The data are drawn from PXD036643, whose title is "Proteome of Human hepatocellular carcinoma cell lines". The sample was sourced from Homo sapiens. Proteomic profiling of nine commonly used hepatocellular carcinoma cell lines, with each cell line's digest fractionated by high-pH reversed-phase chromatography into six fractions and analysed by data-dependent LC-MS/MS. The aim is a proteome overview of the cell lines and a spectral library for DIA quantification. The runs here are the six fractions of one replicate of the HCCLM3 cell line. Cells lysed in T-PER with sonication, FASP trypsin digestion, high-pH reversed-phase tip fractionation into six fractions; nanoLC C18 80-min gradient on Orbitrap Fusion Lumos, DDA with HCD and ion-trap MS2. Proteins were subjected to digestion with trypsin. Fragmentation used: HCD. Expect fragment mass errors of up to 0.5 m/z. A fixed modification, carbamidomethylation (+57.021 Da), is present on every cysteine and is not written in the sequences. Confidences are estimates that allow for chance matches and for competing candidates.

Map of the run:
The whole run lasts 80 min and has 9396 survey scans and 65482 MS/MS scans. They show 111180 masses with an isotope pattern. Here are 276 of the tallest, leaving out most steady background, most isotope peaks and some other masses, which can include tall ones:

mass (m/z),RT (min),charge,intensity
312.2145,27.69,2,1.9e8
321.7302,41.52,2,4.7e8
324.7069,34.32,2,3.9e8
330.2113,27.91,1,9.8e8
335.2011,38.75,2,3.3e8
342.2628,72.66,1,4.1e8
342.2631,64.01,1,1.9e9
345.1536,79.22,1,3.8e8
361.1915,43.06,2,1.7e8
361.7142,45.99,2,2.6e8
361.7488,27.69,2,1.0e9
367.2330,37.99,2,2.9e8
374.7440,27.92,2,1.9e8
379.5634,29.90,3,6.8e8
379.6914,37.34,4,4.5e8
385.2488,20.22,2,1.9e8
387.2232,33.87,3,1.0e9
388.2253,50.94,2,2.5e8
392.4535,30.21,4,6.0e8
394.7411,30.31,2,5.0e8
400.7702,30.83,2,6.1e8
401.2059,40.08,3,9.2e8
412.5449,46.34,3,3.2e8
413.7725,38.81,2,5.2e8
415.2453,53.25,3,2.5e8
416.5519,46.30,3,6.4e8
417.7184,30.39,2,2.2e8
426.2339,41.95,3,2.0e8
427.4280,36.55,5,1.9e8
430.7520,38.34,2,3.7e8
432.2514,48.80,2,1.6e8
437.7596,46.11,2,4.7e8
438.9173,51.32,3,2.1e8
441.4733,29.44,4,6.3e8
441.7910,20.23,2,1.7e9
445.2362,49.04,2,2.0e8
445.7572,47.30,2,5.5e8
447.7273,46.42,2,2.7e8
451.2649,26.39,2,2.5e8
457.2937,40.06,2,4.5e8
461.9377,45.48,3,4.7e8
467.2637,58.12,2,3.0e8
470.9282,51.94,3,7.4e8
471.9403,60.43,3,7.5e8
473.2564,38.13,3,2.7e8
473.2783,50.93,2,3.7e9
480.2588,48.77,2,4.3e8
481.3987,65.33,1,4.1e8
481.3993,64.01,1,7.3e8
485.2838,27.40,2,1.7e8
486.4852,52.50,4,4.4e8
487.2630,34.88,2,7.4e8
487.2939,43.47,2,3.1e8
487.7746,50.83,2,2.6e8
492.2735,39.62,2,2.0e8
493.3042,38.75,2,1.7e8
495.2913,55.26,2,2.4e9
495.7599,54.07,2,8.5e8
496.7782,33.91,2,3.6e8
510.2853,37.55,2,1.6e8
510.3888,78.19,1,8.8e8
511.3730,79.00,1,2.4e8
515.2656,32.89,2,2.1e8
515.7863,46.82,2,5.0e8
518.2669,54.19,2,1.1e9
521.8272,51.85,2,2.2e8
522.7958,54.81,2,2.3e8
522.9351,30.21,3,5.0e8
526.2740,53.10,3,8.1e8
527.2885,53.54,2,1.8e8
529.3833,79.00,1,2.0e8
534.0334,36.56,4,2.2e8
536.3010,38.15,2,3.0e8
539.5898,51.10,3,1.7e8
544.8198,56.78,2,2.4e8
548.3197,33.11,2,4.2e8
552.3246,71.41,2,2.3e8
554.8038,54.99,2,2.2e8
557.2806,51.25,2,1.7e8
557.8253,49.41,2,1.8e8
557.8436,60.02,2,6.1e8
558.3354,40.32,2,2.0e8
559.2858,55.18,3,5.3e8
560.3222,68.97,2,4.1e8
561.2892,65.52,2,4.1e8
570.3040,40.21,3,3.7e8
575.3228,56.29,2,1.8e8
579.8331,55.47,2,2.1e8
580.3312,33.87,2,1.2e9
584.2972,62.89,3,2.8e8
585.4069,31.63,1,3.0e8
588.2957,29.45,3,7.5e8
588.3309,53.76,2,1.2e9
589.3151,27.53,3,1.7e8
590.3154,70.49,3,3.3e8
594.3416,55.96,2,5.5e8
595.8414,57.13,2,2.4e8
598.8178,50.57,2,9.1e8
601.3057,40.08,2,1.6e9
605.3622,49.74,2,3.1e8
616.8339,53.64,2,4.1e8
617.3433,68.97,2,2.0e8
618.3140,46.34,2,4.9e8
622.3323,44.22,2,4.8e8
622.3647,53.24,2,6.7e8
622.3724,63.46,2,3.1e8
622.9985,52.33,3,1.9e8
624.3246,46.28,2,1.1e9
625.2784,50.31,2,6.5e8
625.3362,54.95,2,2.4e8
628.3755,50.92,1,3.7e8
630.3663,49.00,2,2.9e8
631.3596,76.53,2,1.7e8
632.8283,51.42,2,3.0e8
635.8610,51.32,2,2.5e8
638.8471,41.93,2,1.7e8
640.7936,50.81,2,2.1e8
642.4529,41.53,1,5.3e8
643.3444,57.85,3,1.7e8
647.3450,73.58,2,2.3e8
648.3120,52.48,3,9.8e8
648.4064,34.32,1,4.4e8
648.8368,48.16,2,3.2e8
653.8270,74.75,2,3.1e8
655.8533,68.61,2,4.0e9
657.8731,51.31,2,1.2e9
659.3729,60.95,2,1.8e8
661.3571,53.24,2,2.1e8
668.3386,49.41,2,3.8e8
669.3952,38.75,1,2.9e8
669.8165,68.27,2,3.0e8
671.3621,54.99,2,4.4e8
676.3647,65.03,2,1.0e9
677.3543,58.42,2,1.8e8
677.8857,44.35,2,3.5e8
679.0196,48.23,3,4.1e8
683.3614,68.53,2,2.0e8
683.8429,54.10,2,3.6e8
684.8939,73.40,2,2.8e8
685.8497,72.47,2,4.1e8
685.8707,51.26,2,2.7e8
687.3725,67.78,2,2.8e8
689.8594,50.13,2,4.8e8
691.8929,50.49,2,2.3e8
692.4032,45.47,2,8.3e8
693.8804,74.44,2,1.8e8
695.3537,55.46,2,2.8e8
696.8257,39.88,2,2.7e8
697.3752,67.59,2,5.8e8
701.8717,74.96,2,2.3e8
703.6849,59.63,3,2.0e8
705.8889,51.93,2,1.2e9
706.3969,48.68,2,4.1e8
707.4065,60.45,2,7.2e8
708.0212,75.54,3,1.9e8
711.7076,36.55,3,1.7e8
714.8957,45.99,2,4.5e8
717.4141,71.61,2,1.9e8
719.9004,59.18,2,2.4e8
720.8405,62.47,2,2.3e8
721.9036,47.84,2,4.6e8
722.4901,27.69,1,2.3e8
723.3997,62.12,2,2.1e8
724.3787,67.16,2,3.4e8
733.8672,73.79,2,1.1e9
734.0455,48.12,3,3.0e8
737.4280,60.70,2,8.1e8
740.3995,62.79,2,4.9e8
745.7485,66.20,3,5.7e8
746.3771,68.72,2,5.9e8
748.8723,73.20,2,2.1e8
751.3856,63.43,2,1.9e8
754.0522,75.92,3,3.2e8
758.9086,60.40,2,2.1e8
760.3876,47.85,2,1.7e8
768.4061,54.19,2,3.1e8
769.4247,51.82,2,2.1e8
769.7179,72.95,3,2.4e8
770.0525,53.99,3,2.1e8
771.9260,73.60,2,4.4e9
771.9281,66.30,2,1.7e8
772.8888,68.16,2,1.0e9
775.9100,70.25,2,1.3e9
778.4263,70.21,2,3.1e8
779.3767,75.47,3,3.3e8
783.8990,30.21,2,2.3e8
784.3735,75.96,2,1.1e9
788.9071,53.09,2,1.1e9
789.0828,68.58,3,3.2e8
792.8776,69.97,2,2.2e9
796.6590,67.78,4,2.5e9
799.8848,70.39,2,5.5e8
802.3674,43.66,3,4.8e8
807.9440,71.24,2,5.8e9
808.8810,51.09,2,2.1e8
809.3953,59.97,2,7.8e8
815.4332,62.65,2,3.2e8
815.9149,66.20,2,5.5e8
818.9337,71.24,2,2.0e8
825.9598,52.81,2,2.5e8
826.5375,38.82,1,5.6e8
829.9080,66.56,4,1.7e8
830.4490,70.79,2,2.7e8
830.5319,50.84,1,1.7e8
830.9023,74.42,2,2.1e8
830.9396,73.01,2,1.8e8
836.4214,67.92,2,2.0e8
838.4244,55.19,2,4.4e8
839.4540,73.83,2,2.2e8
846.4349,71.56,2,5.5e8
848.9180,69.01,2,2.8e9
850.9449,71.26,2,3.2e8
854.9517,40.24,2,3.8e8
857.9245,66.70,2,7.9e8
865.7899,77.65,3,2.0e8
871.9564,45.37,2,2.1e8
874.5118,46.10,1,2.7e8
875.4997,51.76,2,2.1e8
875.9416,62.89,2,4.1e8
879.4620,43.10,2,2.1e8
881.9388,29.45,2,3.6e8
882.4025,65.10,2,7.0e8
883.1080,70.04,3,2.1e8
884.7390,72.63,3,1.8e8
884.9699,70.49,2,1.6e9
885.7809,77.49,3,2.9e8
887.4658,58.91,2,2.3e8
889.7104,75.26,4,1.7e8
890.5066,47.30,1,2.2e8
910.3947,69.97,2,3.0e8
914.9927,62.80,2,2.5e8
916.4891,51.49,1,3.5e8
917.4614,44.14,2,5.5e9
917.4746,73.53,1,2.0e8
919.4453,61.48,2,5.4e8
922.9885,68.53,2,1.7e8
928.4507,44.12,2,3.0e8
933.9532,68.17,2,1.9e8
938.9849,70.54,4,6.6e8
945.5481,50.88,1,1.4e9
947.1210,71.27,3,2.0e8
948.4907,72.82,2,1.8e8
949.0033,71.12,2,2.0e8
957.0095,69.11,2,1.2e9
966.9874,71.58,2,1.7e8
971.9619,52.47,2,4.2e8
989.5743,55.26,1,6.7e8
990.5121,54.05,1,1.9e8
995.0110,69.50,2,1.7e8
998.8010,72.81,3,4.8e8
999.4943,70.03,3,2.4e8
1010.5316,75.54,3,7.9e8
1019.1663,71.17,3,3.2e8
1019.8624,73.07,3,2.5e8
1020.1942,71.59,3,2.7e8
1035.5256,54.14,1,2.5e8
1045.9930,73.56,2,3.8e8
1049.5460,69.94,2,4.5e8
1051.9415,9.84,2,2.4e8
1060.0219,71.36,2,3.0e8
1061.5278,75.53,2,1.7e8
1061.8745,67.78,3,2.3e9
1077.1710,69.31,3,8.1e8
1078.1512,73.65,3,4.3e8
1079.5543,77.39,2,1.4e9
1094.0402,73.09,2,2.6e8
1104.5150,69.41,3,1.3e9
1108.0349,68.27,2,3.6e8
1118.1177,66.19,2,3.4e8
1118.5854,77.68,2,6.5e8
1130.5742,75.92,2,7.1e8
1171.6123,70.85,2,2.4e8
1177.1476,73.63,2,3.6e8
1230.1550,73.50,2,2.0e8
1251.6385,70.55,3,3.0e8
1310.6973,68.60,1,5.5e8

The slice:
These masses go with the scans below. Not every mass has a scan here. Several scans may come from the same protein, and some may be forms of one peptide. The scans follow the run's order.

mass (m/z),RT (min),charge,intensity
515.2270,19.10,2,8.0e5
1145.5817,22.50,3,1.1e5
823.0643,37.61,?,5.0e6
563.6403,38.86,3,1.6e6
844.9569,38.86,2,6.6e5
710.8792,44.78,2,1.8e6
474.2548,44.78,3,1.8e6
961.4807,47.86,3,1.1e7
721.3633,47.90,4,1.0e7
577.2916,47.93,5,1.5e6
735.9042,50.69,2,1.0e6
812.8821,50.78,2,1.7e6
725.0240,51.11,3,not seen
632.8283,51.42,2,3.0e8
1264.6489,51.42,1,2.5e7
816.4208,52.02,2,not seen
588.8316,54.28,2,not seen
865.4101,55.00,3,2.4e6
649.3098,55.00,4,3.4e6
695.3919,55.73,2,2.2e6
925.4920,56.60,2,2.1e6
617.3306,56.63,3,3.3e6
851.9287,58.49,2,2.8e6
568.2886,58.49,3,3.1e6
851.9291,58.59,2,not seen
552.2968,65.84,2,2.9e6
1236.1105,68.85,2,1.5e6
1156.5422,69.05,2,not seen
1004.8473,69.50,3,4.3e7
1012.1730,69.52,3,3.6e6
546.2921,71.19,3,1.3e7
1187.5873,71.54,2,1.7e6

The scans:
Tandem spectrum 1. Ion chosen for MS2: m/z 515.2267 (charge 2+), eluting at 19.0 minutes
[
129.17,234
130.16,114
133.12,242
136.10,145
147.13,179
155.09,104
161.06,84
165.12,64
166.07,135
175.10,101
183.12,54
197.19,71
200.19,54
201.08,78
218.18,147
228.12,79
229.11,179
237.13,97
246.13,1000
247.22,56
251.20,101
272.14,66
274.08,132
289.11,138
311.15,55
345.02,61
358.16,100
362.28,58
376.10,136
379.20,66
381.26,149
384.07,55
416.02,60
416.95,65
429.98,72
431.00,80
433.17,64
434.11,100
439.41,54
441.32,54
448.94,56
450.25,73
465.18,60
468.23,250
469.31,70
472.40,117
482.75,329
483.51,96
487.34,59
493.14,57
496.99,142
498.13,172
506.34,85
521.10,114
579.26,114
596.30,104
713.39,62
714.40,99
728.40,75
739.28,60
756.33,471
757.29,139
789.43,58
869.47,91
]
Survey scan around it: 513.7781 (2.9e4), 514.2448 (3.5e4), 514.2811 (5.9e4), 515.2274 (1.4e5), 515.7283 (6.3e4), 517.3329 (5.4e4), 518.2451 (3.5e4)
Annotated peaks: y1-H2O (129.17), a1 (133.12), imm Y (136.10), y1 (147.13), y2-H2O (200.19), y2-NH3 (201.08), y2 (218.18), a2 (246.13), b2 (274.08), y3 (381.26), b3 (434.11), y4-H2O (450.25), y4 (468.23), y4 13C (469.31), prec-H2O++ (506.34), y5-NH3 (579.26), y5 (596.30), y6-NH3 (739.28), y6 (756.33), y6 13C (757.29), y7 (869.47)
Proposed peptide: CLCQSYAK, 0.99

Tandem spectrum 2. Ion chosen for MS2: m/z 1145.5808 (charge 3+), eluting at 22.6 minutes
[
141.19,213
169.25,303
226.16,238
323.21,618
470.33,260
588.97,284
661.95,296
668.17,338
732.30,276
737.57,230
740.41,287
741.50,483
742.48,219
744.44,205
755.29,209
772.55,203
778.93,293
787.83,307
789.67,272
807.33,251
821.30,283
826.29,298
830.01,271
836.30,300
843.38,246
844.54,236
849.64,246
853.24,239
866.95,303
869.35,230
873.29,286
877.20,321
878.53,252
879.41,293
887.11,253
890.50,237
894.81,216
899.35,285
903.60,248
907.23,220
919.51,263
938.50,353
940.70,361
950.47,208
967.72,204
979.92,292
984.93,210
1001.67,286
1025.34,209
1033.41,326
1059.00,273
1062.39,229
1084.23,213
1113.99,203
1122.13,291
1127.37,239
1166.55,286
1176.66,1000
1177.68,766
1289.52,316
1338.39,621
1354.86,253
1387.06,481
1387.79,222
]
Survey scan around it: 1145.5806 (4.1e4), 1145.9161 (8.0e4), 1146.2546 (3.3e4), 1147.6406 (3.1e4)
Annotated peaks: no ion series assigned
Proposed peptide: no reliable match

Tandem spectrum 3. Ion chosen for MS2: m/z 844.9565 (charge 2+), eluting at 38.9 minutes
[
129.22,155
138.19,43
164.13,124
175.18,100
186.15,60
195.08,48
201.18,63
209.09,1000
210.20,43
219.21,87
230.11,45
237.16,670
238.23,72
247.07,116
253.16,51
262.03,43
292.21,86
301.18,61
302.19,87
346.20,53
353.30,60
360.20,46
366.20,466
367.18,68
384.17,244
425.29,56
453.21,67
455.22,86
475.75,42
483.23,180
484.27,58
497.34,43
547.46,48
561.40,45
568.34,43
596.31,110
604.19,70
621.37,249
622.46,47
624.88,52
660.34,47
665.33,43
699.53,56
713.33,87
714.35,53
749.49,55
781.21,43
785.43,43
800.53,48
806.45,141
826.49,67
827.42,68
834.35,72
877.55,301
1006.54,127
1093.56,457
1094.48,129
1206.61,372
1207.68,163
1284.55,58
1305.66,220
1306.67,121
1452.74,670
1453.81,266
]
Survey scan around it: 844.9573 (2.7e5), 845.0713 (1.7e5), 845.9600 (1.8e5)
Annotated peaks: y1 (175.18), a2 (209.09), b2-H2O (219.21), b2 (237.16), y2 (262.03), b3-H2O (366.20), b3 (384.17), y3 (425.29), a4 (455.22), b4 (483.23), b4 13C (484.27), y10++ (547.46), a5 (568.34), b5 (596.31), y5 (621.37), y5 13C (622.46), b6-H2O (665.33), y6 (749.49), y7 (806.45), y8 (877.55), y9 (1006.54), y10 (1093.56), y10 13C (1094.48), y11 (1206.61), y11 13C (1207.68), y12 (1305.66), y12 13C (1306.67), y13 (1452.74), y13 13C (1453.81)
Proposed peptide: HVFVLSEAGKPVYSR, 0.99

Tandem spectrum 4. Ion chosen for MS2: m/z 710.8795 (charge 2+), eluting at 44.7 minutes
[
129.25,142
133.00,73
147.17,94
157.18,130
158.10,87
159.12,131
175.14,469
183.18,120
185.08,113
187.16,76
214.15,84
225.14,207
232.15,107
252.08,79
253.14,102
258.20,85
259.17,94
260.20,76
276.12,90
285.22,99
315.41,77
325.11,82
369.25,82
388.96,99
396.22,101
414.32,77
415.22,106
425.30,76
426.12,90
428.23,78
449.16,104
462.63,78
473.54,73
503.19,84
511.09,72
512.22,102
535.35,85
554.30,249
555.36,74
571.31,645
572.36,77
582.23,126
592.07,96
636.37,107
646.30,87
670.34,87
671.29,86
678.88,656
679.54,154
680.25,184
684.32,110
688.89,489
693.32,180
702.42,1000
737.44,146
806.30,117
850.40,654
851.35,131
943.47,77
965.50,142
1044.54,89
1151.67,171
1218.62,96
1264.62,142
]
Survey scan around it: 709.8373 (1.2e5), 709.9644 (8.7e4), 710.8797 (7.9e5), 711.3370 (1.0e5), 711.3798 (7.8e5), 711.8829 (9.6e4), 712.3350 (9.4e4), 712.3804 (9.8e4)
Annotated peaks: a1 (129.25), y1-H2O (157.18), imm W (159.12), y1 (175.14), b2-H2O (252.08), b2-NH3 (253.14), y2-H2O (258.20), y2-NH3 (259.17), y2 (276.12), y7++ (369.25), a3 (428.23), y5 (535.35), b4-NH3 (554.30), b4-NH3 13C (555.36), b4 (571.31), b4 13C (572.36), y6 (636.37), b5 (684.32), y7 (737.44), y8 (850.40), y8 13C (851.35), b8 (943.47), y9 (965.50), b9 (1044.54), y10 (1151.67), a11 (1218.62), y11 (1264.62)
Proposed peptide: RLWDLTTGTTTR, 0.99

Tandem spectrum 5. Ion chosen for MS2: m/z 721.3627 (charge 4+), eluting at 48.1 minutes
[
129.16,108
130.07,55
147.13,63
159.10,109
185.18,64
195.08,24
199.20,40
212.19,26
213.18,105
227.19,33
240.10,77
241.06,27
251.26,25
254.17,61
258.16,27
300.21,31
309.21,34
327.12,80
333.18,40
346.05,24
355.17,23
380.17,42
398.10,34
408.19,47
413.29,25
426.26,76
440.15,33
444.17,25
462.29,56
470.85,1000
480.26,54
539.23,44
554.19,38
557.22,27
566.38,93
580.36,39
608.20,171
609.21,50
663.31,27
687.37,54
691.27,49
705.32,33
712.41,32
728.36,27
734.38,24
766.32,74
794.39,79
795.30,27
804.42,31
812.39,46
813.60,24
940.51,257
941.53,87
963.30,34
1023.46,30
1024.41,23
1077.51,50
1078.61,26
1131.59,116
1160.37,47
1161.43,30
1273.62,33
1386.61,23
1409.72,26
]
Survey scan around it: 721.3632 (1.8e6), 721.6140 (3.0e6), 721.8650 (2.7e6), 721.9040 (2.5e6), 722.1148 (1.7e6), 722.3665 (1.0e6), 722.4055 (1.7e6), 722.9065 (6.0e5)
Annotated peaks: y1-H2O (129.16), y1 (147.13), imm W (159.10), b2-H2O (240.10), b2 (258.16), b3-H2O (327.12), y2 (333.18), b4-H2O (426.26), y12+++ or y7++ (470.85), b5-H2O (539.23), b5 (557.22), y5 (687.37), y12++ (705.32), y7 (940.51), y7 13C (941.53), y12 (1409.72)
Proposed peptide: EQSVLLLHACAHNPTGVDPRPEQWK, 0.90

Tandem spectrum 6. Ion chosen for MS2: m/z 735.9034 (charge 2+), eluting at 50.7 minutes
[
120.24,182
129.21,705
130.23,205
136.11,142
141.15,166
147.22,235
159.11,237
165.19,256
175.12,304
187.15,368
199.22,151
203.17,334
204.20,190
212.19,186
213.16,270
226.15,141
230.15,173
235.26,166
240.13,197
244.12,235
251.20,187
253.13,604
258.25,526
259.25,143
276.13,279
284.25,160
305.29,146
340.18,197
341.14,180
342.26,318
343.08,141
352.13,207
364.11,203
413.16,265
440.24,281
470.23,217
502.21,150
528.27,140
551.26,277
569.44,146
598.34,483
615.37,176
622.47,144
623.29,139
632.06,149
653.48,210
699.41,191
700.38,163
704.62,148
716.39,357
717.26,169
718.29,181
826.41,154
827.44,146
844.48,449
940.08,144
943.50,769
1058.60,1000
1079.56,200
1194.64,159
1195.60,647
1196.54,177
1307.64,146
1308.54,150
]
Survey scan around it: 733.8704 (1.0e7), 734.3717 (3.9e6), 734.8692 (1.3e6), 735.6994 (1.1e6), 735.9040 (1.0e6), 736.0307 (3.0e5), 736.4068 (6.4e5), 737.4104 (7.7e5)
Annotated peaks: y1 (175.12), b2 or y2 (276.13), b3 (413.16), y4 (502.21), b4 (528.27), y5 (615.37), y6-NH3 (699.41), y6 (716.39), y6 13C (717.26), y7 (844.48), y8 (943.50), y9 (1058.60), y10 (1195.60), y10 13C (1196.54)
Proposed peptide: FQHDVQTLLLTR, 0.99

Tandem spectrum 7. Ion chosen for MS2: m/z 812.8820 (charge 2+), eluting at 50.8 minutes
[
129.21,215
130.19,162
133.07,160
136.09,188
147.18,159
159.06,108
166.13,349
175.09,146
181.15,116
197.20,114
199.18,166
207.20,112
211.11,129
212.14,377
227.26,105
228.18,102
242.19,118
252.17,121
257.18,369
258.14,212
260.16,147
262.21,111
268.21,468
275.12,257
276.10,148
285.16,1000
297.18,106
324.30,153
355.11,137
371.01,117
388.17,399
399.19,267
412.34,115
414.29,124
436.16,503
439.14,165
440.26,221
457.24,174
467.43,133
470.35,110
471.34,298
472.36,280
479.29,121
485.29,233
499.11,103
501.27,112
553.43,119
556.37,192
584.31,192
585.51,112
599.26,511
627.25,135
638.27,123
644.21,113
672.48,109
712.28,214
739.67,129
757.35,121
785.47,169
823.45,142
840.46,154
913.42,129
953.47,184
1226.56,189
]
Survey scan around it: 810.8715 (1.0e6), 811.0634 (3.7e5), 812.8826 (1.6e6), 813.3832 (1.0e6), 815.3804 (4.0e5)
Annotated peaks: imm Y (136.09), y1 (147.18), a2 (257.18), b2 (285.16), b3 (399.19), y3 (436.16), y4 (599.26), a5 (644.21), y5 (712.28), a6 (757.35), b6 (785.47), y6 (840.46), b7 (913.42), y7 (953.47), y9 (1226.56)
Proposed peptide: FHNCLIQLYCEK, 0.99

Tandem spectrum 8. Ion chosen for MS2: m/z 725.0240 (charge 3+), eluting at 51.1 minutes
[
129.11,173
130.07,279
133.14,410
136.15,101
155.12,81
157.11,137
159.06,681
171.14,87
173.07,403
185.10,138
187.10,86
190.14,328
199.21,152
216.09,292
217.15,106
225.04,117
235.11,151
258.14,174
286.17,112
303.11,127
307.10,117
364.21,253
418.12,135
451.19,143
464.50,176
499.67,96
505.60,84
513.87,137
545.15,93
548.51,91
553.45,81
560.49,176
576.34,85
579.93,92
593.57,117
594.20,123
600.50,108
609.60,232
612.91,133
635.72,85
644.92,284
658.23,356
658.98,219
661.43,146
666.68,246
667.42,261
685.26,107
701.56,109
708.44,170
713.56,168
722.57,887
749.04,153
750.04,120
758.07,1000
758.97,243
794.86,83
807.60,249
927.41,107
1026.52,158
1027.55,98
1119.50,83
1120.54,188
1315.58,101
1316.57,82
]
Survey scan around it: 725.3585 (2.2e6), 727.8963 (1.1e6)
Annotated peaks: y1 (133.14), imm W (159.06), y2-NH3 (173.07), y2 (190.14), a2 (199.21), y3-NH3 (286.17), y3 (303.11), b3 (364.21), b4 (451.19), b8++ (464.50), b9++ (513.87), b5 (548.51), y5 (560.49), b10++ (594.20), b11++ (658.23), b6-H2O (667.42), b6 (685.26), b12++ (722.57), b13-H2O++ (749.04), b13++ (758.07), b14++ (807.60), b8 (927.41), b9 (1026.52), b9 13C (1027.55), b11 (1315.58), b11 13C (1316.57)
Proposed peptide: LLHSPHQNVCEQAVWALGN, 0.99

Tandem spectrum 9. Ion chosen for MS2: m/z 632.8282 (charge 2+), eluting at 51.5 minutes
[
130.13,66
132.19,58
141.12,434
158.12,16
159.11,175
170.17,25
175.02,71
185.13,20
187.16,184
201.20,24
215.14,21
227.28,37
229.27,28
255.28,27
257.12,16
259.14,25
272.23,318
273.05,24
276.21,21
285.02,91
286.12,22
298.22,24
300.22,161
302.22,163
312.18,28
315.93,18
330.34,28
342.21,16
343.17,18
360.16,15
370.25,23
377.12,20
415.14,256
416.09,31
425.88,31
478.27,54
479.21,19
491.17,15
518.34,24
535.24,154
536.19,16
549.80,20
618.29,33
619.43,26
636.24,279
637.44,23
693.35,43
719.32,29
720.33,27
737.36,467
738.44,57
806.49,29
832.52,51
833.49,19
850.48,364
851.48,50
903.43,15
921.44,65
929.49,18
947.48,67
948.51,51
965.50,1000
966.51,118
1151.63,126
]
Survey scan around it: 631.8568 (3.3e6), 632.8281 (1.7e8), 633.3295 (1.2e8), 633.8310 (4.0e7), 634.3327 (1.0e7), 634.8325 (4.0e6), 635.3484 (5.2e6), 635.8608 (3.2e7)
Compared with scan 4, the neutral mass is about 156.10 Da lighter. Recurring here: that scan's y1, y2, y5, y6, y7, y8, y9 and y10. Shifted by that mass: scan 4's b4 to 415.14 (b3 here).
Annotated peaks: imm W (159.11), y1 (175.02), a2 (272.23), y2 (276.21), b2 (300.22), b3 (415.14), b3 13C (416.09), y8++ (425.88), y4 (478.27), y4 13C (479.21), y5-NH3 (518.34), y5 (535.24), y5 13C (536.19), y6-H2O (618.29), y6 (636.24), y6 13C (637.44), y7-H2O (719.32), y7 (737.36), y7 13C (738.44), y8-H2O (832.52), y8 (850.48), y8 13C (851.48), y9-H2O (947.48), y9 (965.50), y9 13C (966.51), y10 (1151.63)
Proposed peptide: LWDLTTGTTTR, 0.99

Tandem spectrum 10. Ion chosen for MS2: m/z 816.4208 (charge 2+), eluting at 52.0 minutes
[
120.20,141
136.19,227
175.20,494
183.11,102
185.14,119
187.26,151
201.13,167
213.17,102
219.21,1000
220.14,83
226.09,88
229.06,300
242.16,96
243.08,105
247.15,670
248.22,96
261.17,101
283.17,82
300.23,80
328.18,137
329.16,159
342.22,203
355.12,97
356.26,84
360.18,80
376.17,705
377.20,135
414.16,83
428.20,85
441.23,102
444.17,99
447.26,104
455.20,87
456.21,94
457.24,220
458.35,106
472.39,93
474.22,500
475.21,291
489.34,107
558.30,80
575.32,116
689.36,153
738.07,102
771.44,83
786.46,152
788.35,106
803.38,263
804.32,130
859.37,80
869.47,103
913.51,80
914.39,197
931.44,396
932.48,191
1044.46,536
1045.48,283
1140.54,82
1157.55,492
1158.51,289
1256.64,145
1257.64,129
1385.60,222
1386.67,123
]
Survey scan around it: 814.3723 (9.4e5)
Annotated peaks: y1 (175.20), a2 (219.21), b2-H2O (229.06), b2 (247.15), y3-NH3 (360.18), b3 (376.17), y3 (377.20), a4 (447.26), y4-H2O (456.21), b4-H2O (457.24), y4 (474.22), b4 (475.21), y5-NH3 (558.30), y5 (575.32), y6 (689.36), y7 (803.38), y7 13C (804.32), y8-NH3 (914.39), y8 (931.44), y8 13C (932.48), y9 (1044.46), y9 13C (1045.48), y10-NH3 or b10-H2O (1140.54), y10 (1157.55), y11 (1256.64), y11 13C (1257.64), y12 (1385.60), y12 13C (1386.67)
Proposed peptide: FVEVLLQNNTPSDR, 0.99

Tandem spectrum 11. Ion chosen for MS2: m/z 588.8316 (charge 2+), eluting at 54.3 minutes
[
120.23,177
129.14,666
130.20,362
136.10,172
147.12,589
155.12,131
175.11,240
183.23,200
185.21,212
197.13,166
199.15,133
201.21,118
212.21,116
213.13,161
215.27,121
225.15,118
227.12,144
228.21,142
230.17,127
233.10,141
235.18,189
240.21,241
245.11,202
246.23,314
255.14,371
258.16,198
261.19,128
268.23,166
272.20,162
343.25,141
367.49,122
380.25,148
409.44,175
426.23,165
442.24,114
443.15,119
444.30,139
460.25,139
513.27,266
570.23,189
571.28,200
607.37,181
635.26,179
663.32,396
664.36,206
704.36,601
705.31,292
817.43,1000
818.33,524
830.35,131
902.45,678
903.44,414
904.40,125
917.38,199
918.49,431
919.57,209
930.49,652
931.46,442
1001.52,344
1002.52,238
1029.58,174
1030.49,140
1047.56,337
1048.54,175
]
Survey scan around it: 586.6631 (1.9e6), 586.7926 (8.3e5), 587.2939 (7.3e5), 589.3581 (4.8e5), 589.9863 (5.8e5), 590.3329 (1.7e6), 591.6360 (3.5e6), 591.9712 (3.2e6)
Annotated peaks: imm F (120.23), y1-H2O (129.14), y1 (147.12), y2 (246.23), b2-NH3 (255.14), b2 (272.20), y5 (513.27), b5 (663.32), b5 13C (664.36), b7 (817.43), b7 13C (818.33), b8 (930.49), b8 13C (931.46), b9 (1029.58), b9 13C (1030.49)
Proposed peptide: DRPFFPGLVK at M+1, 0.80; alternatively GAELFQATIVK, 0.15
The fragments do not clearly separate these candidates.

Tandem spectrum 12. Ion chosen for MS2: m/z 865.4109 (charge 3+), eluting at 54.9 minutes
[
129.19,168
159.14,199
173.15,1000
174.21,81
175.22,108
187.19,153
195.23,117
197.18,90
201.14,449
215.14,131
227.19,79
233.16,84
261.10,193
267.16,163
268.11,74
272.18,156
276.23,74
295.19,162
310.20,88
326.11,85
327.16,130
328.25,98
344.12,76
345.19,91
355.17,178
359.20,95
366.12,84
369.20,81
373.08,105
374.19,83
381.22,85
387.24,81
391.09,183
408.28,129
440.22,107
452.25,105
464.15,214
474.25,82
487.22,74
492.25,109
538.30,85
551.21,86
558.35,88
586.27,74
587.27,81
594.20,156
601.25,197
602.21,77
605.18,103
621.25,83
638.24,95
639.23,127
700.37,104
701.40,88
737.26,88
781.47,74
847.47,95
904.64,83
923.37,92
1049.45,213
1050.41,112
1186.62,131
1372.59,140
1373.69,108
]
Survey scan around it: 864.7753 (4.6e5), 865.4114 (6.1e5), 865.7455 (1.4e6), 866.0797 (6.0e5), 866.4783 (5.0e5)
Annotated peaks: imm W (159.14), a2 (173.15), b2 (201.14), b3 (272.18), y2 (276.23), a4 (345.19), b4-H2O (355.17), b4 (373.08), y4 (464.15), y5 (601.25), y5 13C (602.21), y6 (700.37), y16++ (904.64), y9 (1049.45), y9 13C (1050.41), y10 (1186.62), y11 (1372.59), y11 13C (1373.69)
Proposed peptide: TVATLWDGHAAVWHGYEVHGMEK, 0.99

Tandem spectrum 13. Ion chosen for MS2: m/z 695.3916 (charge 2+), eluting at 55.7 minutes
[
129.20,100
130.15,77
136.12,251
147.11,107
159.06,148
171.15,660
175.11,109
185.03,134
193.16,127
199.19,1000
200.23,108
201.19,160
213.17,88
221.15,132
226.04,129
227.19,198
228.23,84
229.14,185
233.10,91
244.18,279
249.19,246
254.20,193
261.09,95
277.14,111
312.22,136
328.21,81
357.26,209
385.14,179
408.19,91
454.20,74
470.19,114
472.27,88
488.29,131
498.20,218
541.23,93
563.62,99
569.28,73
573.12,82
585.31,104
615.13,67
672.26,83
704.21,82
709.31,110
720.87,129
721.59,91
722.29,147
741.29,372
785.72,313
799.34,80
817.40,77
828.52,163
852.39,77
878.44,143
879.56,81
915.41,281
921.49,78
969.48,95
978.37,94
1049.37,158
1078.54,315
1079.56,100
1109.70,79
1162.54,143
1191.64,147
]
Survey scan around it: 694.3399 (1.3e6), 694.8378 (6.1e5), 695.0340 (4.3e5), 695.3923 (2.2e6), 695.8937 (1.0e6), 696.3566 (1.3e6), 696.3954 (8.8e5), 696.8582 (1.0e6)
Annotated peaks: imm Y (136.12), y1 (147.11), a2 (171.15), b2 (199.19), y2-NH3 (227.19), y2 (244.18), b3 (312.22), y3 (357.26), y4-H2O (470.19), y4 (488.29), y5-H2O (569.28), y7 (741.29), y8 (828.52), y9 (915.41), y10 (1078.54), y10 13C (1079.56), y11 (1191.64)
Proposed peptide: VVIYSSPGVMLPK, 0.99

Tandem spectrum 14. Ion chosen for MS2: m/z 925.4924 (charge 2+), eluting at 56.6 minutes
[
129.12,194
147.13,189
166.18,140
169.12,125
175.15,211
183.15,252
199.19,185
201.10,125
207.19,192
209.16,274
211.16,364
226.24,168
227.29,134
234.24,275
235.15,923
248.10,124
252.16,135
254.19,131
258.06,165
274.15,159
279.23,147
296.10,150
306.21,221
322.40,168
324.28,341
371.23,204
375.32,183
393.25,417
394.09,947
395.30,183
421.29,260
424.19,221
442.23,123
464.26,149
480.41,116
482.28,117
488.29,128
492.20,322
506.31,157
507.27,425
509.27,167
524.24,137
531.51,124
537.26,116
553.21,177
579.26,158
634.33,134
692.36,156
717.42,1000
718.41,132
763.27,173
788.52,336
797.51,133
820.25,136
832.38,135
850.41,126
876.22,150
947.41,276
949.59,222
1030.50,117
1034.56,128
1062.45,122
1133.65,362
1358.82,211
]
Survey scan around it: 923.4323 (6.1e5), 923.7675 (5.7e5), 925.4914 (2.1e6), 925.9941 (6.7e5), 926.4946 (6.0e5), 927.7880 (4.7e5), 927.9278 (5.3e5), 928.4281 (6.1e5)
Annotated peaks: y1-H2O (129.12), y1 (147.13), b2-H2O (169.12), y2 (234.24), a4 (393.25), y3 (394.09), b4 (421.29), a5 (464.26), b5 (492.20), y4 (507.27), b6 (579.26), b7 (692.36), y6 (717.42), y6 13C (718.41), y7 (788.52), y16++ (876.22), b9 (949.59), y9 (1030.50), b11 (1133.65), y12 (1358.82)
Proposed peptide: VSPHASLQELAPIICSK, 0.99

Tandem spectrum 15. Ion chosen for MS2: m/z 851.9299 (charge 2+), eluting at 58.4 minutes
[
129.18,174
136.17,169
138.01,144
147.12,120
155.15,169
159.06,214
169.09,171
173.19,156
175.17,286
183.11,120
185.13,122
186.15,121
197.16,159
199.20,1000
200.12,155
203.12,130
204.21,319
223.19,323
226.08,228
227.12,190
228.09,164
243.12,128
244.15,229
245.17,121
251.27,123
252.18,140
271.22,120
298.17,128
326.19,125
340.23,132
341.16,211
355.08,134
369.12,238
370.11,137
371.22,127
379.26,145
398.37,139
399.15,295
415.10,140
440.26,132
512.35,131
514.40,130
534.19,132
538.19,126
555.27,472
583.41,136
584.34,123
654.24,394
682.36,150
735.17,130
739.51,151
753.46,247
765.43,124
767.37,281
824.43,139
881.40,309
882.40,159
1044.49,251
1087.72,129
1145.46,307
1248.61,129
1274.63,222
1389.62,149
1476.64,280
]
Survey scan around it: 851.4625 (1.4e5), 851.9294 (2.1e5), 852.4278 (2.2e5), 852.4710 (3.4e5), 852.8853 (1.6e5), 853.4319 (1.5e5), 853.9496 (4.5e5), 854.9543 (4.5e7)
Annotated peaks: imm Y (136.17), imm W (159.06), y1 (175.17), a2 (199.20), b2 (227.12), y3 (369.12), y4-NH3 (538.19), y4 (555.27), y5 (654.24), y6 (767.37), y7 (881.40), y7 13C (882.40), y8 (1044.49), y9 (1145.46), y10 (1274.63), y11 (1389.62), y12 (1476.64)
Proposed peptide: LISDETYNIVWGHR, 0.99

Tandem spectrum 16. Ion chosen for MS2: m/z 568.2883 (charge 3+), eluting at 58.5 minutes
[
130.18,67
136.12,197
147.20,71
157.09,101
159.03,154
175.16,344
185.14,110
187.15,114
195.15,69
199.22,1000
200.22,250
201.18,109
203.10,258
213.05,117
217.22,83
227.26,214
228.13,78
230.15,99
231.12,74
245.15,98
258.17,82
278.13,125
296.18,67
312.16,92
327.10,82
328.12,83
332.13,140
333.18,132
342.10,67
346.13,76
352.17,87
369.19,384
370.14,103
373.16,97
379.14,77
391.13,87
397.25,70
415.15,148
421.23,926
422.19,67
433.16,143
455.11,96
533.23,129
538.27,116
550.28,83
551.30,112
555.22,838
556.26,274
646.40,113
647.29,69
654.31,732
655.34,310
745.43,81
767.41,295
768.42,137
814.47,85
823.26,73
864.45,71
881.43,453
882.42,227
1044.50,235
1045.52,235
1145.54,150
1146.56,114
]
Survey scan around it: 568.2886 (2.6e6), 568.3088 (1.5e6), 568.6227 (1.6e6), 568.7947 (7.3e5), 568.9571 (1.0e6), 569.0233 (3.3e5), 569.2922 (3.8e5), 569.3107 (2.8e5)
Same neutral mass as scan 15, at another charge and at about the same time. Shared peaks include scan 15's y1, y3, y4, y5, y6, y7, y8 and y9.
Annotated peaks: imm Y (136.12), imm W (159.03), y1 (175.16), y3++ (185.14), a2 (199.22), b2 (227.26), y4++ (278.13), b3-H2O (296.18), y2 (312.16), y3-NH3 (352.17), y3 (369.19), y3 13C (370.14), y4-NH3 (538.27), y4 (555.22), y4 13C (556.26), y5 (654.31), y5 13C (655.34), y6 (767.41), y6 13C (768.42), y7-NH3 (864.45), y7 (881.43), y7 13C (882.42), y8 (1044.50), y9 (1145.54), y9 13C (1146.56)
Proposed peptide: LISDETYNIVWGHR, 0.99

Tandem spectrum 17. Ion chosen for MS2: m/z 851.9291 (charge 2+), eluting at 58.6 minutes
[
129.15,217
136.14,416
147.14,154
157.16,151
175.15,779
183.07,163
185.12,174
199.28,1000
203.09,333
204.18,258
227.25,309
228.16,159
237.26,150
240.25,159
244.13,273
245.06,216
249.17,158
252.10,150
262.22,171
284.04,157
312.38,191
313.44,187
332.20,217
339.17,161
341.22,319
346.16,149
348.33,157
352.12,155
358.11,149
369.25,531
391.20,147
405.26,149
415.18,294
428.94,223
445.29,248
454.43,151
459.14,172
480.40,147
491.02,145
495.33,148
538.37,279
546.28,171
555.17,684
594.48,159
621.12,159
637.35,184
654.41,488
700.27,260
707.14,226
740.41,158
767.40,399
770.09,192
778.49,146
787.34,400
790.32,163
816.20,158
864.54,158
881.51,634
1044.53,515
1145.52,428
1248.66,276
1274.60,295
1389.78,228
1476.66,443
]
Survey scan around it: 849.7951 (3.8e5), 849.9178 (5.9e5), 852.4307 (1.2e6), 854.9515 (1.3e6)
Same neutral mass as scan 16, in a different charge state and at about the same time. The peaks in common include that scan's y1, y3, y4, y5, y6, y7, y8 and y9.
Annotated peaks: imm Y (136.14), y1-H2O (157.16), y1 (175.15), a2 (199.28), b2 (227.25), y3-NH3 (352.12), y3 (369.25), y4 (555.17), y5-NH3 (637.35), y5 (654.41), y6 (767.40), y7 (881.51), y8 (1044.53), y9 (1145.52), y10 (1274.60), y11 (1389.78), y12 (1476.66)
Proposed peptide: LISDETYNIVWGHR, 0.99

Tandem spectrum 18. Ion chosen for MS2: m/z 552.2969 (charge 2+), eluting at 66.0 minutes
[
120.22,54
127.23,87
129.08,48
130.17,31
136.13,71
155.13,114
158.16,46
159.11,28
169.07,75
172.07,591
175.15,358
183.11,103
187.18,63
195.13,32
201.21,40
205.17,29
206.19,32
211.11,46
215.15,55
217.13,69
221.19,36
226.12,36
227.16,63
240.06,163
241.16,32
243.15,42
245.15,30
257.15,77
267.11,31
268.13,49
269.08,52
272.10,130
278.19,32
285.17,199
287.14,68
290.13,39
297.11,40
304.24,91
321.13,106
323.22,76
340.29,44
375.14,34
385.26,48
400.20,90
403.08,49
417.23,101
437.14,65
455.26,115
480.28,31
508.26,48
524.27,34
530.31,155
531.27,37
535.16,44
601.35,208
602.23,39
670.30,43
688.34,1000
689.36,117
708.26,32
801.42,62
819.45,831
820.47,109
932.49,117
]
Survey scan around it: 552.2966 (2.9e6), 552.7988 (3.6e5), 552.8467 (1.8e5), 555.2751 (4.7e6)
Annotated peaks: b2-NH3 (155.13), y1-NH3 (158.16), b2 (172.07), y1 (175.15), a3 (257.15), b3-H2O (267.11), b3-NH3 (268.13), b3 (285.17), y2-NH3 (287.14), y2 (304.24), y3-NH3 (400.20), y3 (417.23), y4 (530.31), y4 13C (531.27), y5 (601.35), y5 13C (602.23), y6 (688.34), y6 13C (689.36), y7-H2O (801.42), y7 (819.45), y7 13C (820.47), y8 (932.49)
Proposed peptide: GNIMSALLER, 0.99

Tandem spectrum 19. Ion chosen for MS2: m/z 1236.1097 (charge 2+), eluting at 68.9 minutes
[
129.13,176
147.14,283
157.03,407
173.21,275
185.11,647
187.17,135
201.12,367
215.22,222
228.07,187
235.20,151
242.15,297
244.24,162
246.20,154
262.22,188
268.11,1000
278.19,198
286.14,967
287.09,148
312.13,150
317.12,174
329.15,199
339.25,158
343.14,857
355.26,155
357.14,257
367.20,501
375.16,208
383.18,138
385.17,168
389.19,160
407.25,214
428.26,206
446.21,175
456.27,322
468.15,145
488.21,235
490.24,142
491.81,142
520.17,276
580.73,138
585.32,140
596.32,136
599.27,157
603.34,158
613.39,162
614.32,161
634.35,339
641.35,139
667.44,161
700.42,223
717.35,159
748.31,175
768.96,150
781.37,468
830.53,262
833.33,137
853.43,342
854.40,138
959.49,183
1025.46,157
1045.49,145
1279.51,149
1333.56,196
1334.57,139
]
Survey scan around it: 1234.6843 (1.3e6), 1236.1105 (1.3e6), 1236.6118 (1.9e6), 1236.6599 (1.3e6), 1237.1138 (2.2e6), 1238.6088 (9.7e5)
Annotated peaks: y1-H2O (129.13), y1 (147.14), a2 (157.03), b2 (185.11), y2 (246.20), b3-H2O (268.11), b3 (286.14), y3 (317.12), a4 (357.14), b4-H2O (367.20), b4 (385.17), y4 (468.15), y5 (596.32), y6 or y11++ (667.44), y7 (830.53), y8 (959.49), b10 (1025.46), y11 (1333.56), y11 13C (1334.57)
Proposed peptide: AITVFSPDGHLFQVEYAQEAVK with a sodium ion in place of a proton (+21.982 Da) (unlocalised), 0.90

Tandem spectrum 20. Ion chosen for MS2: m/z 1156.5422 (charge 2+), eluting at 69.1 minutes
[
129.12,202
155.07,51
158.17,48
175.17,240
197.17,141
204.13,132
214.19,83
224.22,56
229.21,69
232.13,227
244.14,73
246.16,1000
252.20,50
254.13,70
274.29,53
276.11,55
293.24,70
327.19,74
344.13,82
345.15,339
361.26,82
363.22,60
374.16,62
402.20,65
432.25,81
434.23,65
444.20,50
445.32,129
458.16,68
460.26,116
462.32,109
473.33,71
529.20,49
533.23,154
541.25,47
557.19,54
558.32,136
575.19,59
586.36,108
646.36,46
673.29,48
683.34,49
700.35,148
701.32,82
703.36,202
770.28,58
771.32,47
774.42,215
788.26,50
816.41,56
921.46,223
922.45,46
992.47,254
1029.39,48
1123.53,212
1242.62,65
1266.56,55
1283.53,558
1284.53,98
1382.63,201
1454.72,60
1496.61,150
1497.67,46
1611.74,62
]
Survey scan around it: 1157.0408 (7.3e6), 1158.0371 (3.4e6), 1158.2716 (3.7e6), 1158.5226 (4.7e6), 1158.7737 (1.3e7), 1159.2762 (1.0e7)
Annotated peaks: y1-NH3 (158.17), y1 (175.17), a2 (214.19), b2-H2O (224.22), y2-NH3 (229.21), y2 (246.16), y3-NH3 (344.13), y3 (361.26), a3 (374.16), b3 (402.20), y4 (432.25), a4 (445.32), b4 (473.33), y5 (533.23), a5 (558.32), b5 (586.36), y6 (646.36), a6 (673.29), b6-H2O (683.34), b6 (701.32), y7 (703.36), y8 (774.42), a7 (788.26), b7 (816.41), y9 (921.46), y9 13C (922.45), y10 (992.47), b9 (1029.39), y11 (1123.53), y12-NH3 (1266.56), y12 (1283.53), y12 13C (1284.53), y13 (1382.63), y14 (1496.61), y14 13C (1497.67), y15 (1611.74)
Proposed peptide: KICALDDNVCMAFAGLTADAR, 0.99

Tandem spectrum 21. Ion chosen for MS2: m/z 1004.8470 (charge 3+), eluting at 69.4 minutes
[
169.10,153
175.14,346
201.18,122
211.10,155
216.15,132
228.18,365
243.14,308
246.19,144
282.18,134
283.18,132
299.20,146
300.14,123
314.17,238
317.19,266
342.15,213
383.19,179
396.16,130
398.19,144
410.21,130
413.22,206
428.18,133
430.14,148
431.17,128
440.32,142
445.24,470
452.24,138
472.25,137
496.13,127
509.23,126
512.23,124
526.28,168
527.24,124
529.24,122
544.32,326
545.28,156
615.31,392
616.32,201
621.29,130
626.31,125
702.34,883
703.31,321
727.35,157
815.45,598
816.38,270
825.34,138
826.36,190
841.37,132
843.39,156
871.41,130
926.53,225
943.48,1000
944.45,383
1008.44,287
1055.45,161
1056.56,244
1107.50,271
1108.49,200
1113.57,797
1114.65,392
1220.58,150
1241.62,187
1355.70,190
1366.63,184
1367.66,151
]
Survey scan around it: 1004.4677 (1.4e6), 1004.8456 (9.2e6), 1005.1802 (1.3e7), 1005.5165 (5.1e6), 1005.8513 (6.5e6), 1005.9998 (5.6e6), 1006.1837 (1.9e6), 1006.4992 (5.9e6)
Annotated peaks: y1 (175.14), b2-NH3 (211.10), b2 (228.18), y2 (246.19), y3-H2O (299.20), a3 (314.17), y3 (317.19), b3 (342.15), y4-NH3 (428.18), y4 (445.24), y9++ (472.25), b5-H2O (512.23), y5-H2O (526.28), y5 (544.32), y5 13C (545.28), y6 (615.31), y6 13C (616.32), y12++ (621.29), b6-NH3 (626.31), y7 (702.34), y7 13C (703.31), y8 (815.45), y8 13C (816.38), b8-H2O (825.34), b8-NH3 (826.36), b8 (843.39), y9-NH3 (926.53), y9 (943.48), y9 13C (944.45), b10 (1055.45), y10 (1056.56), y11 (1113.57), y11 13C (1114.65), y12 (1241.62), y13 (1355.70)
Proposed peptide: VQNTSLEAIVQNASSDNQGIQLSAVQAAR, 0.99

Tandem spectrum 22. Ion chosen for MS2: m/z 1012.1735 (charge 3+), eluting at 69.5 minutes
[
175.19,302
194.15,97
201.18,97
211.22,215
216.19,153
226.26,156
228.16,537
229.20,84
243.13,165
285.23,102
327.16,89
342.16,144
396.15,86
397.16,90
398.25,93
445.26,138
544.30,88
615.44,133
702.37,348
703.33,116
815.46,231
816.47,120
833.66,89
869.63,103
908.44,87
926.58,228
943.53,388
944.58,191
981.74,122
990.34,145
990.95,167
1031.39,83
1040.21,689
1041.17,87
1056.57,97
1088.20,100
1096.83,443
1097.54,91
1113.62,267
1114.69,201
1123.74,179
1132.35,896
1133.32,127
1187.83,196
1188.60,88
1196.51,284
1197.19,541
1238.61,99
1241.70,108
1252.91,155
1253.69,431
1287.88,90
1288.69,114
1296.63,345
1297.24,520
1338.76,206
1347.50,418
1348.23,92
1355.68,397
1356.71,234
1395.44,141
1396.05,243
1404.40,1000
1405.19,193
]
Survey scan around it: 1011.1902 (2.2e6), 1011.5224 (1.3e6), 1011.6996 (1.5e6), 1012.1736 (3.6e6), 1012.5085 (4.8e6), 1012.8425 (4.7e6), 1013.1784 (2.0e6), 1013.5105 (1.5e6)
Relative to scan 21, the neutral mass is about 21.98 Da heavier. Shared peaks include that scan's y6, y7, y8, y9, y10, y11, y12 and y13.
Annotated peaks: y1 (175.19), b2 (228.16), b3 (342.16), y4 (445.26), y5 (544.30), y6 (615.44), y7 (702.37), y7 13C (703.33), y8 (815.46), y8 13C (816.47), y17++ (869.63), y18++ (926.58), y9 (943.53), y9 13C (944.58), y19++ (990.95), y20++ (1040.21), y10 (1056.57), y21++ (1096.83), y11 (1113.62), y11 13C (1114.69), y22++ (1132.35), y23++ (1196.51), y12 (1241.70), y25++ (1296.63), y26++ (1347.50), y13 (1355.68), y13 13C (1356.71), b27++ or y27-H2O++ (1395.44), y27++ (1404.40)
Proposed peptide: VQNTSLEAIVQNASSDNQGIQLSAVQAAR + a sodium ion in place of a proton (+21.982 Da) (site open), 0.90

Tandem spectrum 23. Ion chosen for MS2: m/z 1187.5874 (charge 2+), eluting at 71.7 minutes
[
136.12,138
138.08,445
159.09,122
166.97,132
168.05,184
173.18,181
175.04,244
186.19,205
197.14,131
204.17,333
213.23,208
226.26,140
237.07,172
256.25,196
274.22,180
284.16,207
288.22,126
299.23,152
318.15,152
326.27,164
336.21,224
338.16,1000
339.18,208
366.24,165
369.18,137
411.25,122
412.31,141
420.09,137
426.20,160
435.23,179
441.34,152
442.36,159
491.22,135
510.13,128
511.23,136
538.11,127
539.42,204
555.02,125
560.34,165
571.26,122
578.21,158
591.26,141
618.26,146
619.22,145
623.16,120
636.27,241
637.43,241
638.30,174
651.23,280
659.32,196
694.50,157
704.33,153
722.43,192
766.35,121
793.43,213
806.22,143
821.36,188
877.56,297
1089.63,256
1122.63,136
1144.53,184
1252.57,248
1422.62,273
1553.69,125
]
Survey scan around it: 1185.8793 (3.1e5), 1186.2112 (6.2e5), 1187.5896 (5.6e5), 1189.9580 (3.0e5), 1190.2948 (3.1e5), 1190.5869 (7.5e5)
Annotated peaks: imm Y (136.12), y1 (175.04), y2 (338.16), b4-H2O (369.18), y5 (651.23), b7-H2O (704.33), b7 (722.43), a8 (793.43), b8 (821.36), y7 (877.56), y9 (1089.63), y10 (1252.57), y12 (1422.62), y13 (1553.69)
Proposed peptide: LGTDPTHVMGLYPDLLPTDYR, 0.99

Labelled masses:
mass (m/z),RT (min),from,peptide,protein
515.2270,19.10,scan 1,CLCQSYAK,GOT2
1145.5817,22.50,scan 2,unlabelled,-
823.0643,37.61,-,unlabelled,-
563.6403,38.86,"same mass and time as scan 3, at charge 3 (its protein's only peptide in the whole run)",HVFVLSEAGKPVYSR,MON1A (rests on one peptide)
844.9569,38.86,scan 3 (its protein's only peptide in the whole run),HVFVLSEAGKPVYSR,MON1A (rests on one peptide)
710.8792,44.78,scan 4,RLWDLTTGTTTR,RACK1
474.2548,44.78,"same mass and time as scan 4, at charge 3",RLWDLTTGTTTR,RACK1
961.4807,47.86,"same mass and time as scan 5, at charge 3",EQSVLLLHACAHNPTGVDPRPEQWK,GOT2
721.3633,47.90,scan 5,EQSVLLLHACAHNPTGVDPRPEQWK,GOT2
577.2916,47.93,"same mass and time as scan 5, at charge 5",EQSVLLLHACAHNPTGVDPRPEQWK,GOT2
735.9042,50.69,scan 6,FQHDVQTLLLTR,SAMD9L
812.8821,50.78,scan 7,FHNCLIQLYCEK,VPS39
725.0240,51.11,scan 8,LLHSPHQNVCEQAVWALGN,KPNA4
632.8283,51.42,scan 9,LWDLTTGTTTR,RACK1
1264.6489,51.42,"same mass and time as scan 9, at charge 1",LWDLTTGTTTR,RACK1
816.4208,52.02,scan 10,FVEVLLQNNTPSDR,SAMD9L
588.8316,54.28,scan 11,DRPFFPGLVK at M+1 (uncertain),"NME2 (or a close relative), if the peptide is right"
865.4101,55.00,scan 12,TVATLWDGHAAVWHGYEVHGMEK,TMEM68
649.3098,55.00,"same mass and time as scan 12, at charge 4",TVATLWDGHAAVWHGYEVHGMEK,TMEM68
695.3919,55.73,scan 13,VVIYSSPGVMLPK,CRAT
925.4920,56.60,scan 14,VSPHASLQELAPIICSK,COBLL1
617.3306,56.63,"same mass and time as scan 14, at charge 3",VSPHASLQELAPIICSK,COBLL1
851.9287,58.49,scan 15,LISDETYNIVWGHR,TMEM68
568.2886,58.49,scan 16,LISDETYNIVWGHR,TMEM68
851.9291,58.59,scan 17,LISDETYNIVWGHR,TMEM68
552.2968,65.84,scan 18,GNIMSALLER,TMEM68
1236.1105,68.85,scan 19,"AITVFSPDGHLFQVEYAQEAVK, carrying a sodium ion in place of a proton (+21.982 Da) at an undetermined site",PSMA7 (or a close relative)
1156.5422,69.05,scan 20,KICALDDNVCMAFAGLTADAR,PSMA7
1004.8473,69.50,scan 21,VQNTSLEAIVQNASSDNQGIQLSAVQAAR,KPNA4
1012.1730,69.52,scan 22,"VQNTSLEAIVQNASSDNQGIQLSAVQAAR and a sodium ion in place of a proton (+21.982 Da), position not fixed by the fragments",KPNA4
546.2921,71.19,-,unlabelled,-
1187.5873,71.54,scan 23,LGTDPTHVMGLYPDLLPTDYR,VPS39

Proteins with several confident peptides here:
- Scans 1 and 5: 2 peptides of Aspartate aminotransferase, mitochondrial (GOT2, P00505). These scans cover residues 203-227 and 272-279 of its 430 residues.
- Scans 4 and 9: 2 peptides of Small ribosomal subunit protein RACK1 (RACK1, P63244). These scans cover residues 88-99 of its 317 residues.
- Scans 6 and 10: 2 peptides of Sterile alpha motif domain-containing protein 9-like (SAMD9L, Q8IVG5). These scans cover residues 289-302 and 1031-1042 of its 1584 residues.
- Scans 7 and 23: 2 peptides of Vam6/Vps39-like protein (VPS39, Q96JC1). These scans cover residues 372-392 and 618-629 of its 886 residues.
- Scans 8, 21 and 22: 2 peptides of Importin subunit alpha-3 (KPNA4, O00629). These scans cover residues 68-96 and 165-183 of its 521 residues.
- Scans 12, 15, 16, 17 and 18: 3 peptides of DGAT1/2-independent enzyme synthesizing storage lipids (TMEM68, Q96MH6). These scans cover residues 95-117, 204-217 and 313-322 of its 324 residues.
- Scans 19 and 20: 2 peptides of Proteasome subunit alpha type-7 (PSMA7, O14818). These scans cover residues 6-27 and 61-81 of its 248 residues. 1 of the peptides could also come from a close relative.